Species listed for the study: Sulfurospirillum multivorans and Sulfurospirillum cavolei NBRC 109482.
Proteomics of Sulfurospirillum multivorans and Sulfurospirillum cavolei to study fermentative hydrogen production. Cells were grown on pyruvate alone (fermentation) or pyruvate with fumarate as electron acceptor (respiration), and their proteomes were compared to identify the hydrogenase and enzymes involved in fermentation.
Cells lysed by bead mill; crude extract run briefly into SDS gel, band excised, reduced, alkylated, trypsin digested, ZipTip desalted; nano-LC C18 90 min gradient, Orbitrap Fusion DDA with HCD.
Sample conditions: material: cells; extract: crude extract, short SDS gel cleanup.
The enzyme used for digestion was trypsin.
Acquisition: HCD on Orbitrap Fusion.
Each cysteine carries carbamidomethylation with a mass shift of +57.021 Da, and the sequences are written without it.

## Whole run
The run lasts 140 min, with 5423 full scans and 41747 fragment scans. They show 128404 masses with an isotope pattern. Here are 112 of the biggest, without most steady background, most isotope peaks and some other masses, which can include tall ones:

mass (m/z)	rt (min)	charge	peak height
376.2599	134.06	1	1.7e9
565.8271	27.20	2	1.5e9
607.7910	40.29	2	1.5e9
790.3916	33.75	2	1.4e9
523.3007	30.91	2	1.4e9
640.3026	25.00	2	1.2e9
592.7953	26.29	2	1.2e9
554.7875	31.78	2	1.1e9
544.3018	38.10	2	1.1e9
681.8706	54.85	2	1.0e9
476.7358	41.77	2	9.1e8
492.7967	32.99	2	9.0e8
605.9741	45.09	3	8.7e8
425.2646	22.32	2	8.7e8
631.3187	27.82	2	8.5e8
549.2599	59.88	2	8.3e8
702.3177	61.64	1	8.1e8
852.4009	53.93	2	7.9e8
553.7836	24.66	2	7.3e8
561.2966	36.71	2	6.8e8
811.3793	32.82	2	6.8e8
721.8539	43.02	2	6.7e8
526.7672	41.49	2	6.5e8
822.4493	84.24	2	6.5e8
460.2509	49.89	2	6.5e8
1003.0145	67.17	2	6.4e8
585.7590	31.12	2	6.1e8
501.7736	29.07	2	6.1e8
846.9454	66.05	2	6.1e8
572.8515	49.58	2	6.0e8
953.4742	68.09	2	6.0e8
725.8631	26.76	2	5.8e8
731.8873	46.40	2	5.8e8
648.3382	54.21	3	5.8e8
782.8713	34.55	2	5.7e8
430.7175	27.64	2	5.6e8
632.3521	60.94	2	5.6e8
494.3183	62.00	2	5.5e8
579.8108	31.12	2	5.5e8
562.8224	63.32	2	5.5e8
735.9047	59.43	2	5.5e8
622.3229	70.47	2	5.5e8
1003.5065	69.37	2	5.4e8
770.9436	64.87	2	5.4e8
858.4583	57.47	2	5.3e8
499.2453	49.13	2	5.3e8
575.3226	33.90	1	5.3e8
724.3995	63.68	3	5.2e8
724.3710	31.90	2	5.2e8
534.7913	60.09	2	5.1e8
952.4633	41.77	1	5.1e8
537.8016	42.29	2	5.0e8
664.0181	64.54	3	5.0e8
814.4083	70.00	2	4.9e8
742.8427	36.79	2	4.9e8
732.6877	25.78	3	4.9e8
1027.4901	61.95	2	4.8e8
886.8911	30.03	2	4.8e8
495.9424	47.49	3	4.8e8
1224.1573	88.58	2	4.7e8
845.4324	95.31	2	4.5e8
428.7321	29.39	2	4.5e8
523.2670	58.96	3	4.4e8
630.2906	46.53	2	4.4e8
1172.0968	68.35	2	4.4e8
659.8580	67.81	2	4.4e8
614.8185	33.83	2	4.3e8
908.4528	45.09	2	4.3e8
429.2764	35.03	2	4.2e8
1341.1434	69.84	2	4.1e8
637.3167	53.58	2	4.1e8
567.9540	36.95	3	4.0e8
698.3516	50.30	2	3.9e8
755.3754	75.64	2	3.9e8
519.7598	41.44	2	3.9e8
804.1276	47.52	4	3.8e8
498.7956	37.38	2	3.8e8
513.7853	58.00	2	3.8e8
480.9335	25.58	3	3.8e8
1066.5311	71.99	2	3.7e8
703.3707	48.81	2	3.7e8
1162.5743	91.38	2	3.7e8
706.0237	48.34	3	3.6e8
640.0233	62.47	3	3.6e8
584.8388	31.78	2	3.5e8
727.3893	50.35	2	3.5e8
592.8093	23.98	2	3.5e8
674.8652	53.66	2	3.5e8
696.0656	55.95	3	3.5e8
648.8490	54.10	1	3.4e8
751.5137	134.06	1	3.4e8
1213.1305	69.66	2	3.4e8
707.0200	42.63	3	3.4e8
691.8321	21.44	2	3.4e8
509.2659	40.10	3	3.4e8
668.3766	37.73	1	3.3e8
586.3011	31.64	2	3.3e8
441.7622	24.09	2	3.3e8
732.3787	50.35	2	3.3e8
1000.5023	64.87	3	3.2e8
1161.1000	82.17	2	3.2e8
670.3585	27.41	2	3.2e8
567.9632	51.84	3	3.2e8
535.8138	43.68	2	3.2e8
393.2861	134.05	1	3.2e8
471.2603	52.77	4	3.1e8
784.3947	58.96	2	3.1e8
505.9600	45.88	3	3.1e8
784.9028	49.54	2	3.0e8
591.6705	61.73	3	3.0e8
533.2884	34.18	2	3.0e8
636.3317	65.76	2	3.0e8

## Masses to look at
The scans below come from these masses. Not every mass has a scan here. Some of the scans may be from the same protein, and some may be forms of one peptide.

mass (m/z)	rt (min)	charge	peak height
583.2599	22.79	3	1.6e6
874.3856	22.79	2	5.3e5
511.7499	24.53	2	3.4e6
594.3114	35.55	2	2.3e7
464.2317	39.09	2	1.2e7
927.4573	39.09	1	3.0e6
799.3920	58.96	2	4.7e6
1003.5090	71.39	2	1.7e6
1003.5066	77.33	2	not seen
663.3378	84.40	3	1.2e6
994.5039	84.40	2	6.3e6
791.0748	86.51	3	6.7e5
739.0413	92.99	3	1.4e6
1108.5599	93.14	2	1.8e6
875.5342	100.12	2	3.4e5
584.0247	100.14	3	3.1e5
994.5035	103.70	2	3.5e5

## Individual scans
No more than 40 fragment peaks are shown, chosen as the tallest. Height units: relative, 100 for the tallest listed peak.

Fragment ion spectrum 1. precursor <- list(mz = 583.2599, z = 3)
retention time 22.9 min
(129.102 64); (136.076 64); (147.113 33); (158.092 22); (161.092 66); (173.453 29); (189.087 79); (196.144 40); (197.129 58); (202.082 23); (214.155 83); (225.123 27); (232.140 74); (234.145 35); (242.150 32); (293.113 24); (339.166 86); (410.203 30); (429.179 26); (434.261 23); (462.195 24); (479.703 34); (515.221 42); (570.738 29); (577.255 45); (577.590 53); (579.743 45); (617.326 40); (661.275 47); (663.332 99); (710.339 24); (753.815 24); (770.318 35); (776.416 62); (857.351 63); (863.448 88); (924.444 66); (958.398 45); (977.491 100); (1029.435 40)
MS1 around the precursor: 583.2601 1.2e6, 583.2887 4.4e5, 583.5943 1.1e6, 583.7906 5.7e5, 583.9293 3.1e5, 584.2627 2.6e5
Shortlist:
1) QINAYEATSGNHDDGR [0.99]
Protein: Phosphatidylglycerophosphatase A (pgpA, A0AA86DYU9)
Ion assignments: 136.076 is Imm-Y, 158.092 is y1-NH3, 161.092 is internal-TS-CO, 189.087 is internal-TS, 214.155 is a2, 225.123 is b2-NH3, 232.140 is y2, 242.150 is b2, 293.113 is internal-YE, 339.166 is b3-NH3, 410.203 is b4-NH3, 429.179 is y8^2, 462.195 is y4, 479.703 is y9^2, 515.221 is y10^2, 570.738 is y11-H2O^2, 577.255 is precursor-H2O^3, 577.590 is precursor-NH3^3, 579.743 is y11^2, 661.275 is y12^2, 753.815 is y14^2, 770.318 is y7, 857.351 is y8, 958.398 is y9, 1029.435 is y10

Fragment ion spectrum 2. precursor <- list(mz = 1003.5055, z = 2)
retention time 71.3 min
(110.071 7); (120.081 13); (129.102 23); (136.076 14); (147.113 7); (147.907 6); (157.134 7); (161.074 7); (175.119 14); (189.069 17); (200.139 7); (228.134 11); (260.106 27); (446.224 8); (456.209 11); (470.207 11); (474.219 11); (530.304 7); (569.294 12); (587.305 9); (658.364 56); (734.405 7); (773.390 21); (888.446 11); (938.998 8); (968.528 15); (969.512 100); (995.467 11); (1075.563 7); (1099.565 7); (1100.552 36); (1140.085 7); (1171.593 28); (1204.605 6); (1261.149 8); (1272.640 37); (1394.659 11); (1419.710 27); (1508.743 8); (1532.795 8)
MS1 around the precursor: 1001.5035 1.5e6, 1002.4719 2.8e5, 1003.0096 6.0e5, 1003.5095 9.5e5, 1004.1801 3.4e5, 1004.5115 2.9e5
Shortlist: no reliable match

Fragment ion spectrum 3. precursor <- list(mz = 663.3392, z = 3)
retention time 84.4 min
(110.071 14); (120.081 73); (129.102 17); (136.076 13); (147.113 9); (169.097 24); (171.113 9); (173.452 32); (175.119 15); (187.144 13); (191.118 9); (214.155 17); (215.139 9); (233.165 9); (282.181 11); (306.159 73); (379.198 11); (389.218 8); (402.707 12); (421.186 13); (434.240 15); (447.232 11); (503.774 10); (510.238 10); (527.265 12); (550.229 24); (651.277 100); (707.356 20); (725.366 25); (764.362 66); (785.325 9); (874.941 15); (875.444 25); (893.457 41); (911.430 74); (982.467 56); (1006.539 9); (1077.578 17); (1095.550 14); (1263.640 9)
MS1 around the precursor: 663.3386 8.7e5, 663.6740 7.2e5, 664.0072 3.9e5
Shortlist:
1) QIGPMPTPAIAFLTEDMR [0.99]
Protein: Phosphoglucosamine mutase (glmM, A0AA86DYH1)
Ion assignments: 120.081 is Imm-F, 169.097 is internal-PA, 171.113 is internal-IG, 175.119 is y1, 187.144 is internal-LT-CO, 214.155 is a2, 215.139 is internal-LT, 282.181 is internal-PAI, 306.159 is y2, 379.198 is b4-NH3, 421.186 is y3, 510.238 is b5-NH3, 527.265 is b5, 550.229 is y4, 651.277 is y5, 707.356 is b7-H2O, 725.366 is b7, 764.362 is y6, 875.444 is b9-H2O, 893.457 is b9, 911.430 is y7, 982.467 is y8, 1006.539 is b10, 1077.578 is b11, 1095.550 is y9, 1263.640 is y11

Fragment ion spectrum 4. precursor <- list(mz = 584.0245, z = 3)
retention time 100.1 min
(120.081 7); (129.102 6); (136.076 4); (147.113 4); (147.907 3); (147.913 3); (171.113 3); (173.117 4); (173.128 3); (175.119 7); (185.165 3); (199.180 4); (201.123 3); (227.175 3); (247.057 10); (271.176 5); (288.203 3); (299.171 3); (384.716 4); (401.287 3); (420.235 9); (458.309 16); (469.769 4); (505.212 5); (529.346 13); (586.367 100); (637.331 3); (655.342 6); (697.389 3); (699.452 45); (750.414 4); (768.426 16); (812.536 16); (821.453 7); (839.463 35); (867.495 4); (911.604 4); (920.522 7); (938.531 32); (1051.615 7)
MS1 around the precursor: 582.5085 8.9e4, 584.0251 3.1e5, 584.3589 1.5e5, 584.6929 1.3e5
Shortlist:
1) APGTAGSLLAVILGAGIIR [0.99]
Protein: Phosphatidylglycerophosphatase A (pgpA, A0AA86DYU9)
Ion assignments: 171.113 is internal-AV, 173.128 is internal-SL-CO, 175.119 is y1, 199.180 is internal-LL-CO, 201.123 is internal-SL, 227.175 is internal-LL, 271.176 is y2-NH3, 288.203 is y2, 299.171 is internal-LGAG, 401.287 is y3, 458.309 is y4, 529.346 is y5, 586.367 is y6, 637.331 is b8-H2O, 655.342 is b8, 699.452 is y7, 750.414 is b9-H2O, 768.426 is b9, 812.536 is y8, 821.453 is b10-H2O, 839.463 is b10, 911.604 is y9, 920.522 is b11-H2O, 938.531 is b11, 1051.615 is b12

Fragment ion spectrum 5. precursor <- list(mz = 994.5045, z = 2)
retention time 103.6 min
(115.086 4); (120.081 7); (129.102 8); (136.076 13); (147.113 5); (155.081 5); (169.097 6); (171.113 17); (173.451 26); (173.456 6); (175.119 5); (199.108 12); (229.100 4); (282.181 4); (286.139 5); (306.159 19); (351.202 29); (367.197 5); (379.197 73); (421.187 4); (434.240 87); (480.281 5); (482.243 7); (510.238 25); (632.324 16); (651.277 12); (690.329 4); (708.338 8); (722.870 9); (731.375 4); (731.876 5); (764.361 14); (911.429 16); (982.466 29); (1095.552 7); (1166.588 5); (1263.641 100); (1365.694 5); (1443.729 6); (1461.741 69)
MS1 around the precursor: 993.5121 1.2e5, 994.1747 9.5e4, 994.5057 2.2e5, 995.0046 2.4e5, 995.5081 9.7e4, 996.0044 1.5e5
Same neutral mass as scan 3, in a different charge state, but 19 min later. Recurring here: that scan's y2, y3, y5, y6, y7, y8, y9 and y11.
Shortlist:
1) QIGPMPTPAIAFLTEDMR [0.99]
Protein: Phosphoglucosamine mutase (glmM, A0AA86DYH1)
Ion assignments: 120.081 is Imm-F, 155.081 is internal-GP, 169.097 is internal-PA, 171.113 is internal-IG, 175.119 is y1, 199.108 is internal-PT, 229.100 is internal-PM, 282.181 is internal-PAI, 306.159 is y2, 367.197 is internal-PTPA, 379.197 is b4-NH3, 421.187 is y3, 480.281 is internal-PTPAI, 510.238 is b5-NH3, 632.324 is y11^2, 651.277 is y5, 708.338 is b7-NH3, 731.375 is y13^2, 731.876 is y13^2 M+1, 764.361 is y6, 911.429 is y7, 982.466 is y8, 1095.552 is y9, 1166.588 is y10, 1263.641 is y11, 1443.729 is y13-H2O, 1461.741 is y13

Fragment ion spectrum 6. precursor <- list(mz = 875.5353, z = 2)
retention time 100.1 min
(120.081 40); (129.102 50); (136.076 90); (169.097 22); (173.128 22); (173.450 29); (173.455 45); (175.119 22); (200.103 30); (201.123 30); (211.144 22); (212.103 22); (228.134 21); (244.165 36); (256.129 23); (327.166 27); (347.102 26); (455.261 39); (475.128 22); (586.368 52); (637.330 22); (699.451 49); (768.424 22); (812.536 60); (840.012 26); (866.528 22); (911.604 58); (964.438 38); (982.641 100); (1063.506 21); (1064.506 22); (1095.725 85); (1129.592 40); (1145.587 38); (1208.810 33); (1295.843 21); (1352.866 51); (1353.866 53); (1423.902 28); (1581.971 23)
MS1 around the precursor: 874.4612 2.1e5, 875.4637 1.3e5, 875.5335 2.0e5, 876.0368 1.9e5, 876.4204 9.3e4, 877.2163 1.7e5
Same neutral mass as scan 4, in a different charge state and at about the same time. The peaks in common include scan 4's b9, y1, y6, y7, y8 and y9.
Shortlist:
1) APGTAGSLLAVILGAGIIR [0.99]
Protein: Phosphatidylglycerophosphatase A (pgpA, A0AA86DYU9)
Ion assignments: 169.097 is b2, 173.128 is internal-SL-CO, 175.119 is y1, 201.123 is internal-SL, 256.129 is internal-PGT, 327.166 is b4, 586.368 is y6, 637.330 is b8-H2O, 699.451 is y7, 768.424 is b9, 812.536 is y8, 840.012 is y18^2, 866.528 is precursor-H2O^2, 911.604 is y9, 982.641 is y10, 1095.725 is y11, 1208.810 is y12, 1295.843 is y13, 1352.866 is y14, 1353.866 is y14 M+1, 1423.902 is y15, 1581.971 is y17

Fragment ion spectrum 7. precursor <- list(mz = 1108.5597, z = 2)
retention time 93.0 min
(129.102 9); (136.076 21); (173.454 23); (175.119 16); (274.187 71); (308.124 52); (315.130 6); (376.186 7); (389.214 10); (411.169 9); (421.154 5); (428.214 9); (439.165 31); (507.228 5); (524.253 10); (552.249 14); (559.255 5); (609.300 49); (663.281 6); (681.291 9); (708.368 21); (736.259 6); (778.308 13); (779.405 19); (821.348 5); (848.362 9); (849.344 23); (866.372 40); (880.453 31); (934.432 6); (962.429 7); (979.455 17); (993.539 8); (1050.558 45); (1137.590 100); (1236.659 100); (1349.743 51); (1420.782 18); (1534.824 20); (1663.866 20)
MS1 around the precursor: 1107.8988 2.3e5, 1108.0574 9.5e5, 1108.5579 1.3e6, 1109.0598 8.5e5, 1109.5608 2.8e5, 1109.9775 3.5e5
Shortlist:
1) SGYMIENAIVSGLTAVGYDVR at M+1 [0.99]
Protein: Phosphoglucosamine mutase (glmM, A0AA86DYH1)
Ion assignments: 136.076 is Imm-Y, 175.119 is y1, 274.187 is y2, 308.124 is b3, 315.130 is internal-ENA, 389.214 is y3, 411.169 is a4, 421.154 is b4-H2O, 428.214 is internal-IENA, 439.165 is b4, 524.253 is a5, 552.249 is b5, 609.300 is y5, 663.281 is b6-H2O, 681.291 is b6, 708.368 is y6, 778.308 is b7-NH3, 779.405 is y7, 848.362 is b8-H2O, 849.344 is b8-NH3, 866.372 is b8, 880.453 is y8, 962.429 is b9-NH3, 979.455 is b9, 993.539 is y9, 1050.558 is y10, 1137.590 is y11, 1236.659 is y12, 1349.743 is y13, 1420.782 is y14, 1534.824 is y15

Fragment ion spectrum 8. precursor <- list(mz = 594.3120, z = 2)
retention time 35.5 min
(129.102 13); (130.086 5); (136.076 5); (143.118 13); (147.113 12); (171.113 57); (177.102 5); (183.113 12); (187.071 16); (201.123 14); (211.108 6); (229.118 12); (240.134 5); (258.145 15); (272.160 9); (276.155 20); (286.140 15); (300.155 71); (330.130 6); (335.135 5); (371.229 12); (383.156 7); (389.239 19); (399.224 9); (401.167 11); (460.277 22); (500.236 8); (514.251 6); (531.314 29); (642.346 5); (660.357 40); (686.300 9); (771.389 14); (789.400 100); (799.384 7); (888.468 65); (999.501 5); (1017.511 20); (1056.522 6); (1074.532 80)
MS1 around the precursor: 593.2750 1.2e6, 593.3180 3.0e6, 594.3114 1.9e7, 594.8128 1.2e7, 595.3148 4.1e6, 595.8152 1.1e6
Shortlist:
1) LGEVEEAAIEK [0.99]
Protein: Phosphoglucosamine mutase (glmM, A0AA86DYH1)
Ion assignments: 129.102 is y1-H2O, 130.086 is y1-NH3, 143.118 is a2, 147.113 is y1, 171.113 is b2, 187.071 is internal-GE, 201.123 is internal-EV-CO, 211.108 is internal-EV-H2O, 229.118 is internal-EV, 258.145 is y2-H2O, 272.160 is a3, 276.155 is y2, 286.140 is internal-GEV, 300.155 is b3, 330.130 is internal-EEA, 371.229 is y3-H2O, 389.239 is y3, 399.224 is b4, 401.167 is internal-EEAA, 460.277 is y4, 531.314 is y5, 642.346 is y6-H2O, 660.357 is y6, 771.389 is y7-H2O, 789.400 is y7, 799.384 is b8, 888.468 is y8, 999.501 is y9-H2O, 1017.511 is y9, 1056.522 is y10-H2O, 1074.532 is y10

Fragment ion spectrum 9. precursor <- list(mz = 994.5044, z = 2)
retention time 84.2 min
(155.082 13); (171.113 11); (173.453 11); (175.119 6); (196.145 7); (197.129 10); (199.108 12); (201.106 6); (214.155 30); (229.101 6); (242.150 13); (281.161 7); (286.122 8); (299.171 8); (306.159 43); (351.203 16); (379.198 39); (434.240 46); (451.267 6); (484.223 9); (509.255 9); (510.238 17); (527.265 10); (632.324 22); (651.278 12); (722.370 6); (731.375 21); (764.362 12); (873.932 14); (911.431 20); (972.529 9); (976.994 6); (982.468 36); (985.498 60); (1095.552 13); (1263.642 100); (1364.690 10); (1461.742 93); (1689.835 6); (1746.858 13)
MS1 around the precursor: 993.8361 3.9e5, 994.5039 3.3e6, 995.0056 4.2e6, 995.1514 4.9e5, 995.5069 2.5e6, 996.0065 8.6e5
The same precursor as scan 5, but 19 min earlier. Recurring here: scan 5's y6, y7, y8, y9, y11, y11^2, y13 and y13^2.
Shortlist:
1) QIGPMPTPAIAFLTEDMR [0.99]
Protein: Phosphoglucosamine mutase (glmM, A0AA86DYH1)
Ion assignments: 155.082 is internal-GP, 171.113 is internal-IG, 175.119 is y1, 199.108 is internal-PT, 201.106 is internal-PM-CO, 214.155 is a2, 229.101 is internal-PM, 242.150 is b2, 281.161 is b3-H2O, 286.122 is internal-GPM, 299.171 is b3, 306.159 is y2, 379.198 is b4-NH3, 509.255 is b5-H2O, 510.238 is b5-NH3, 527.265 is b5, 632.324 is y11^2, 651.278 is y5, 722.370 is y13-H2O^2, 731.375 is y13^2, 764.362 is y6, 873.932 is y16^2, 911.431 is y7, 982.468 is y8, 985.498 is precursor-H2O^2, 1095.552 is y9, 1263.642 is y11, 1364.690 is y12, 1461.742 is y13, 1689.835 is y15, 1746.858 is y16

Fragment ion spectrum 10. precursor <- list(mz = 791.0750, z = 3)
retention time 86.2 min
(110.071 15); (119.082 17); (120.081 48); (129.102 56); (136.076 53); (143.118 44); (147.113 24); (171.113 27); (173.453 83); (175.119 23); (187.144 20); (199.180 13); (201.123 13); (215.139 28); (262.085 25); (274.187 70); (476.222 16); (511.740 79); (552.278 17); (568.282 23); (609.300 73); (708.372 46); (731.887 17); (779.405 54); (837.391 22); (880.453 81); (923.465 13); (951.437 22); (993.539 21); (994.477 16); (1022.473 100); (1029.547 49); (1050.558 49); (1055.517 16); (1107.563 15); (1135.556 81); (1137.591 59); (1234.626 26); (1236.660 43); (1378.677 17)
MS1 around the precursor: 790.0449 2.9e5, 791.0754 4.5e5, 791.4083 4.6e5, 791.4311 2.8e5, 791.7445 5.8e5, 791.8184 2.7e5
Shortlist:
1) RSGYMIENAIVSGLTAVGYDVR [0.99]
Protein: Phosphoglucosamine mutase (glmM, A0AA86DYH1)
Ion assignments: 136.076 is Imm-Y, 143.118 is internal-GL-CO, 171.113 is internal-GL, 175.119 is y1, 187.144 is internal-LT-CO, 215.139 is internal-LT, 274.187 is y2, 476.222 is b8^2, 511.740 is b9^2, 552.278 is y4, 568.282 is b10^2, 609.300 is y5, 708.372 is y6, 779.405 is y7, 837.391 is b7, 880.453 is y8, 951.437 is b8, 993.539 is y9, 994.477 is a9, 1022.473 is b9, 1050.558 is y10, 1107.563 is a10, 1135.556 is b10, 1137.591 is y11, 1234.626 is b11, 1236.660 is y12, 1378.677 is b13

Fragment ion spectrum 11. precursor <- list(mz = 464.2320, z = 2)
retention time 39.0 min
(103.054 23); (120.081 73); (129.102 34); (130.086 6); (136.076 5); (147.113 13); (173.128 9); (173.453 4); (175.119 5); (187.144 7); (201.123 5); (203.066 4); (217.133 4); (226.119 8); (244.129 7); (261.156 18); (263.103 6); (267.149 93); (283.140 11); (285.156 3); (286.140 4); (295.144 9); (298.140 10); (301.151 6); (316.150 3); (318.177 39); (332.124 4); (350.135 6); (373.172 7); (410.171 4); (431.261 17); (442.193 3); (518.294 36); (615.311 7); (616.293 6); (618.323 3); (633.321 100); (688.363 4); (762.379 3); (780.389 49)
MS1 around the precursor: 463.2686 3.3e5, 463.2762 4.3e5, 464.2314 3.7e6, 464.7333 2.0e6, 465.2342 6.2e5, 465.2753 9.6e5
Shortlist:
1) FFDSLGNK [0.99]
Protein: Phosphoglucosamine mutase (glmM, A0AA86DYH1)
Ion assignments: 120.081 is Imm-F, 129.102 is y1-H2O, 130.086 is y1-NH3, 147.113 is y1, 173.128 is internal-SL-CO, 201.123 is internal-SL, 203.066 is internal-DS, 244.129 is y2-NH3, 261.156 is y2, 263.103 is internal-FD, 267.149 is a2, 285.156 is internal-LGN, 295.144 is b2, 298.140 is internal-DSL-H2O, 301.151 is y3-NH3, 316.150 is internal-DSL, 318.177 is y3, 332.124 is internal-FDS-H2O, 350.135 is internal-FDS, 373.172 is internal-DSLG, 410.171 is b3, 431.261 is y4, 518.294 is y5, 615.311 is y6-H2O, 616.293 is y6-NH3, 633.321 is y6, 762.379 is y7-H2O, 780.389 is y7

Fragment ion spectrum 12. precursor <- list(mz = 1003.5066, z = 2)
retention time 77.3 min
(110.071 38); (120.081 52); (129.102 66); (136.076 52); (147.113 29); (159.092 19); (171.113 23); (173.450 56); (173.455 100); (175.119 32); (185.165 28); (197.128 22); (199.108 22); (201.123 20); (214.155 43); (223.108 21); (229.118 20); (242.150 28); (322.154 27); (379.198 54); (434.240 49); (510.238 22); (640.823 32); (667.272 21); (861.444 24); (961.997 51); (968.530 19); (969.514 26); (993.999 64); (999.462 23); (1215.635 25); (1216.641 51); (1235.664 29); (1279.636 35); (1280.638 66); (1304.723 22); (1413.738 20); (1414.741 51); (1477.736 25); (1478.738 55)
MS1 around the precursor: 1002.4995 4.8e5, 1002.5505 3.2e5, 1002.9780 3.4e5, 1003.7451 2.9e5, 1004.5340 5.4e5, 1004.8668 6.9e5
Shortlist:
1) QIGPMPTPAIAFLTEDM(ox)R at M+2 [0.90]
Protein: Phosphoglucosamine mutase (glmM, A0AA86DYH1)
Ion assignments: 120.081 is Imm-F, 175.119 is y1, 214.155 is a2, 242.150 is b2, 322.154 is y2, 379.198 is b4-NH3, 510.238 is b5-NH3, 667.272 is y5, 1215.635 is y11-CH4SO, 1216.641 is y11-CH4SO M+1, 1279.636 is y11, 1280.638 is y11 M+1, 1413.738 is y13-CH4SO, 1414.741 is y13-CH4SO M+1, 1477.736 is y13, 1478.738 is y13 M+1

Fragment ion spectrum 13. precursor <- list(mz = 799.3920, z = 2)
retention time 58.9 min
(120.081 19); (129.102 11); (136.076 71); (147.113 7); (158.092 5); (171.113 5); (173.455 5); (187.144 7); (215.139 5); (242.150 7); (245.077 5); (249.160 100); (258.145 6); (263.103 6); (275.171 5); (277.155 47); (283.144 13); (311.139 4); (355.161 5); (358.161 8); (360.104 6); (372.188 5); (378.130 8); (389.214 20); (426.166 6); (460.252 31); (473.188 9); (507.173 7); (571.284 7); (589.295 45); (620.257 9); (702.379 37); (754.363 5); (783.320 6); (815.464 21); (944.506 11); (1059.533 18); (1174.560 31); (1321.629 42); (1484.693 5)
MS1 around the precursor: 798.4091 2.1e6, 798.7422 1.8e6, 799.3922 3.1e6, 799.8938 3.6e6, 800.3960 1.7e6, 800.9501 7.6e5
Shortlist:
1) IYFDDELIEANQK [0.99]
Protein: Phosphoglucosamine mutase (glmM, A0AA86DYH1)
Ion assignments: 120.081 is Imm-F, 129.102 is y1-H2O, 136.076 is Imm-Y, 147.113 is y1, 245.077 is internal-DE, 249.160 is a2, 258.145 is y2-NH3, 263.103 is internal-FD, 275.171 is y2, 277.155 is b2, 283.144 is internal-YF-CO, 311.139 is internal-YF, 358.161 is internal-DEL, 360.104 is internal-DDE, 372.188 is y3-NH3, 378.130 is internal-FDD, 389.214 is y3, 426.166 is internal-YFD, 460.252 is y4, 473.188 is internal-DDEL, 507.173 is internal-FDDE, 571.284 is y5-H2O, 589.295 is y5, 702.379 is y6, 783.320 is b6, 815.464 is y7, 944.506 is y8, 1059.533 is y9, 1174.560 is y10, 1321.629 is y11, 1484.693 is y12

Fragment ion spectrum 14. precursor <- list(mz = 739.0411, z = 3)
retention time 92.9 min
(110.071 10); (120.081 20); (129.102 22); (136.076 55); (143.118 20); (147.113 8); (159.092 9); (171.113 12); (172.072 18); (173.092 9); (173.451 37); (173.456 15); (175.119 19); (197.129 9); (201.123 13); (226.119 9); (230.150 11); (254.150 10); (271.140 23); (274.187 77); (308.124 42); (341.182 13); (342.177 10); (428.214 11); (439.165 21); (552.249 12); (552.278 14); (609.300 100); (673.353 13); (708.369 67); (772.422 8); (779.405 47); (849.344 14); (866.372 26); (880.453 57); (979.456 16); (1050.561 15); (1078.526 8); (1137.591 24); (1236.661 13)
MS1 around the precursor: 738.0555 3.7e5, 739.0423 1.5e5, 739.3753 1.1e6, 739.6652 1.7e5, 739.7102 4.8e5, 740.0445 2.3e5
Against scan 10, this peptide measures about 156.10 Da lighter. Shared peaks include scan 10's y4, y5, y6, y7, y8, y10, y11 and y12. Shifted by that mass: scan 10's b9 to 866.372 (b8 here), b10 to 979.456 (b9 here), b11 to 1078.526 (b10 here).
Shortlist:
1) SGYMIENAIVSGLTAVGYDVR [0.99]
Protein: Phosphoglucosamine mutase (glmM, A0AA86DYH1)
Ion assignments: 136.076 is Imm-Y, 143.118 is internal-GL-CO, 171.113 is internal-GL, 173.092 is internal-TA, 175.119 is y1, 274.187 is y2, 308.124 is b3, 428.214 is internal-IENA, 439.165 is b4, 552.249 is b5, 552.278 is y4, 609.300 is y5, 708.369 is y6, 779.405 is y7, 849.344 is b8-NH3, 866.372 is b8, 880.453 is y8, 979.456 is b9, 1050.561 is y10, 1078.526 is b10, 1137.591 is y11, 1236.661 is y12

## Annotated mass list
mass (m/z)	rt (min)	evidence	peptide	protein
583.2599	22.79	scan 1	QINAYEATSGNHDDGR	pgpA
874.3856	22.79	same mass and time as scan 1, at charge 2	QINAYEATSGNHDDGR	pgpA
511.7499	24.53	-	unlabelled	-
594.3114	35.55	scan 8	LGEVEEAAIEK	glmM
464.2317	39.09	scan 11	FFDSLGNK	glmM
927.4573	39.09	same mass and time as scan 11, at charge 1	FFDSLGNK	glmM
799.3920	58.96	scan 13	IYFDDELIEANQK	glmM
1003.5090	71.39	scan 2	unlabelled	-
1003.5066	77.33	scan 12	QIGPMPTPAIAFLTEDM(ox)R at M+2	glmM
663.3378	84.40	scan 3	QIGPMPTPAIAFLTEDMR	glmM
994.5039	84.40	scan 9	QIGPMPTPAIAFLTEDMR	glmM
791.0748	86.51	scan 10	RSGYMIENAIVSGLTAVGYDVR	glmM
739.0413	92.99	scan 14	SGYMIENAIVSGLTAVGYDVR	glmM
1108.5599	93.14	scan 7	SGYMIENAIVSGLTAVGYDVR at M+1	glmM
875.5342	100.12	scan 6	APGTAGSLLAVILGAGIIR	pgpA
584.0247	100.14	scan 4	APGTAGSLLAVILGAGIIR	pgpA
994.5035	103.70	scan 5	QIGPMPTPAIAFLTEDMR	glmM

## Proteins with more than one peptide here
- Scans 1, 4 and 6: 2 peptides of Phosphatidylglycerophosphatase A (pgpA, A0AA86DYU9). These scans cover residues 17-35 and 56-71 of its 156 residues.
- Scans 3, 5, 7, 8, 9, 10, 11, 12, 13 and 14: 6 peptides of Phosphoglucosamine mutase (glmM, A0AA86DYH1). These scans cover residues 67-106 and 127-158 of its 463 residues.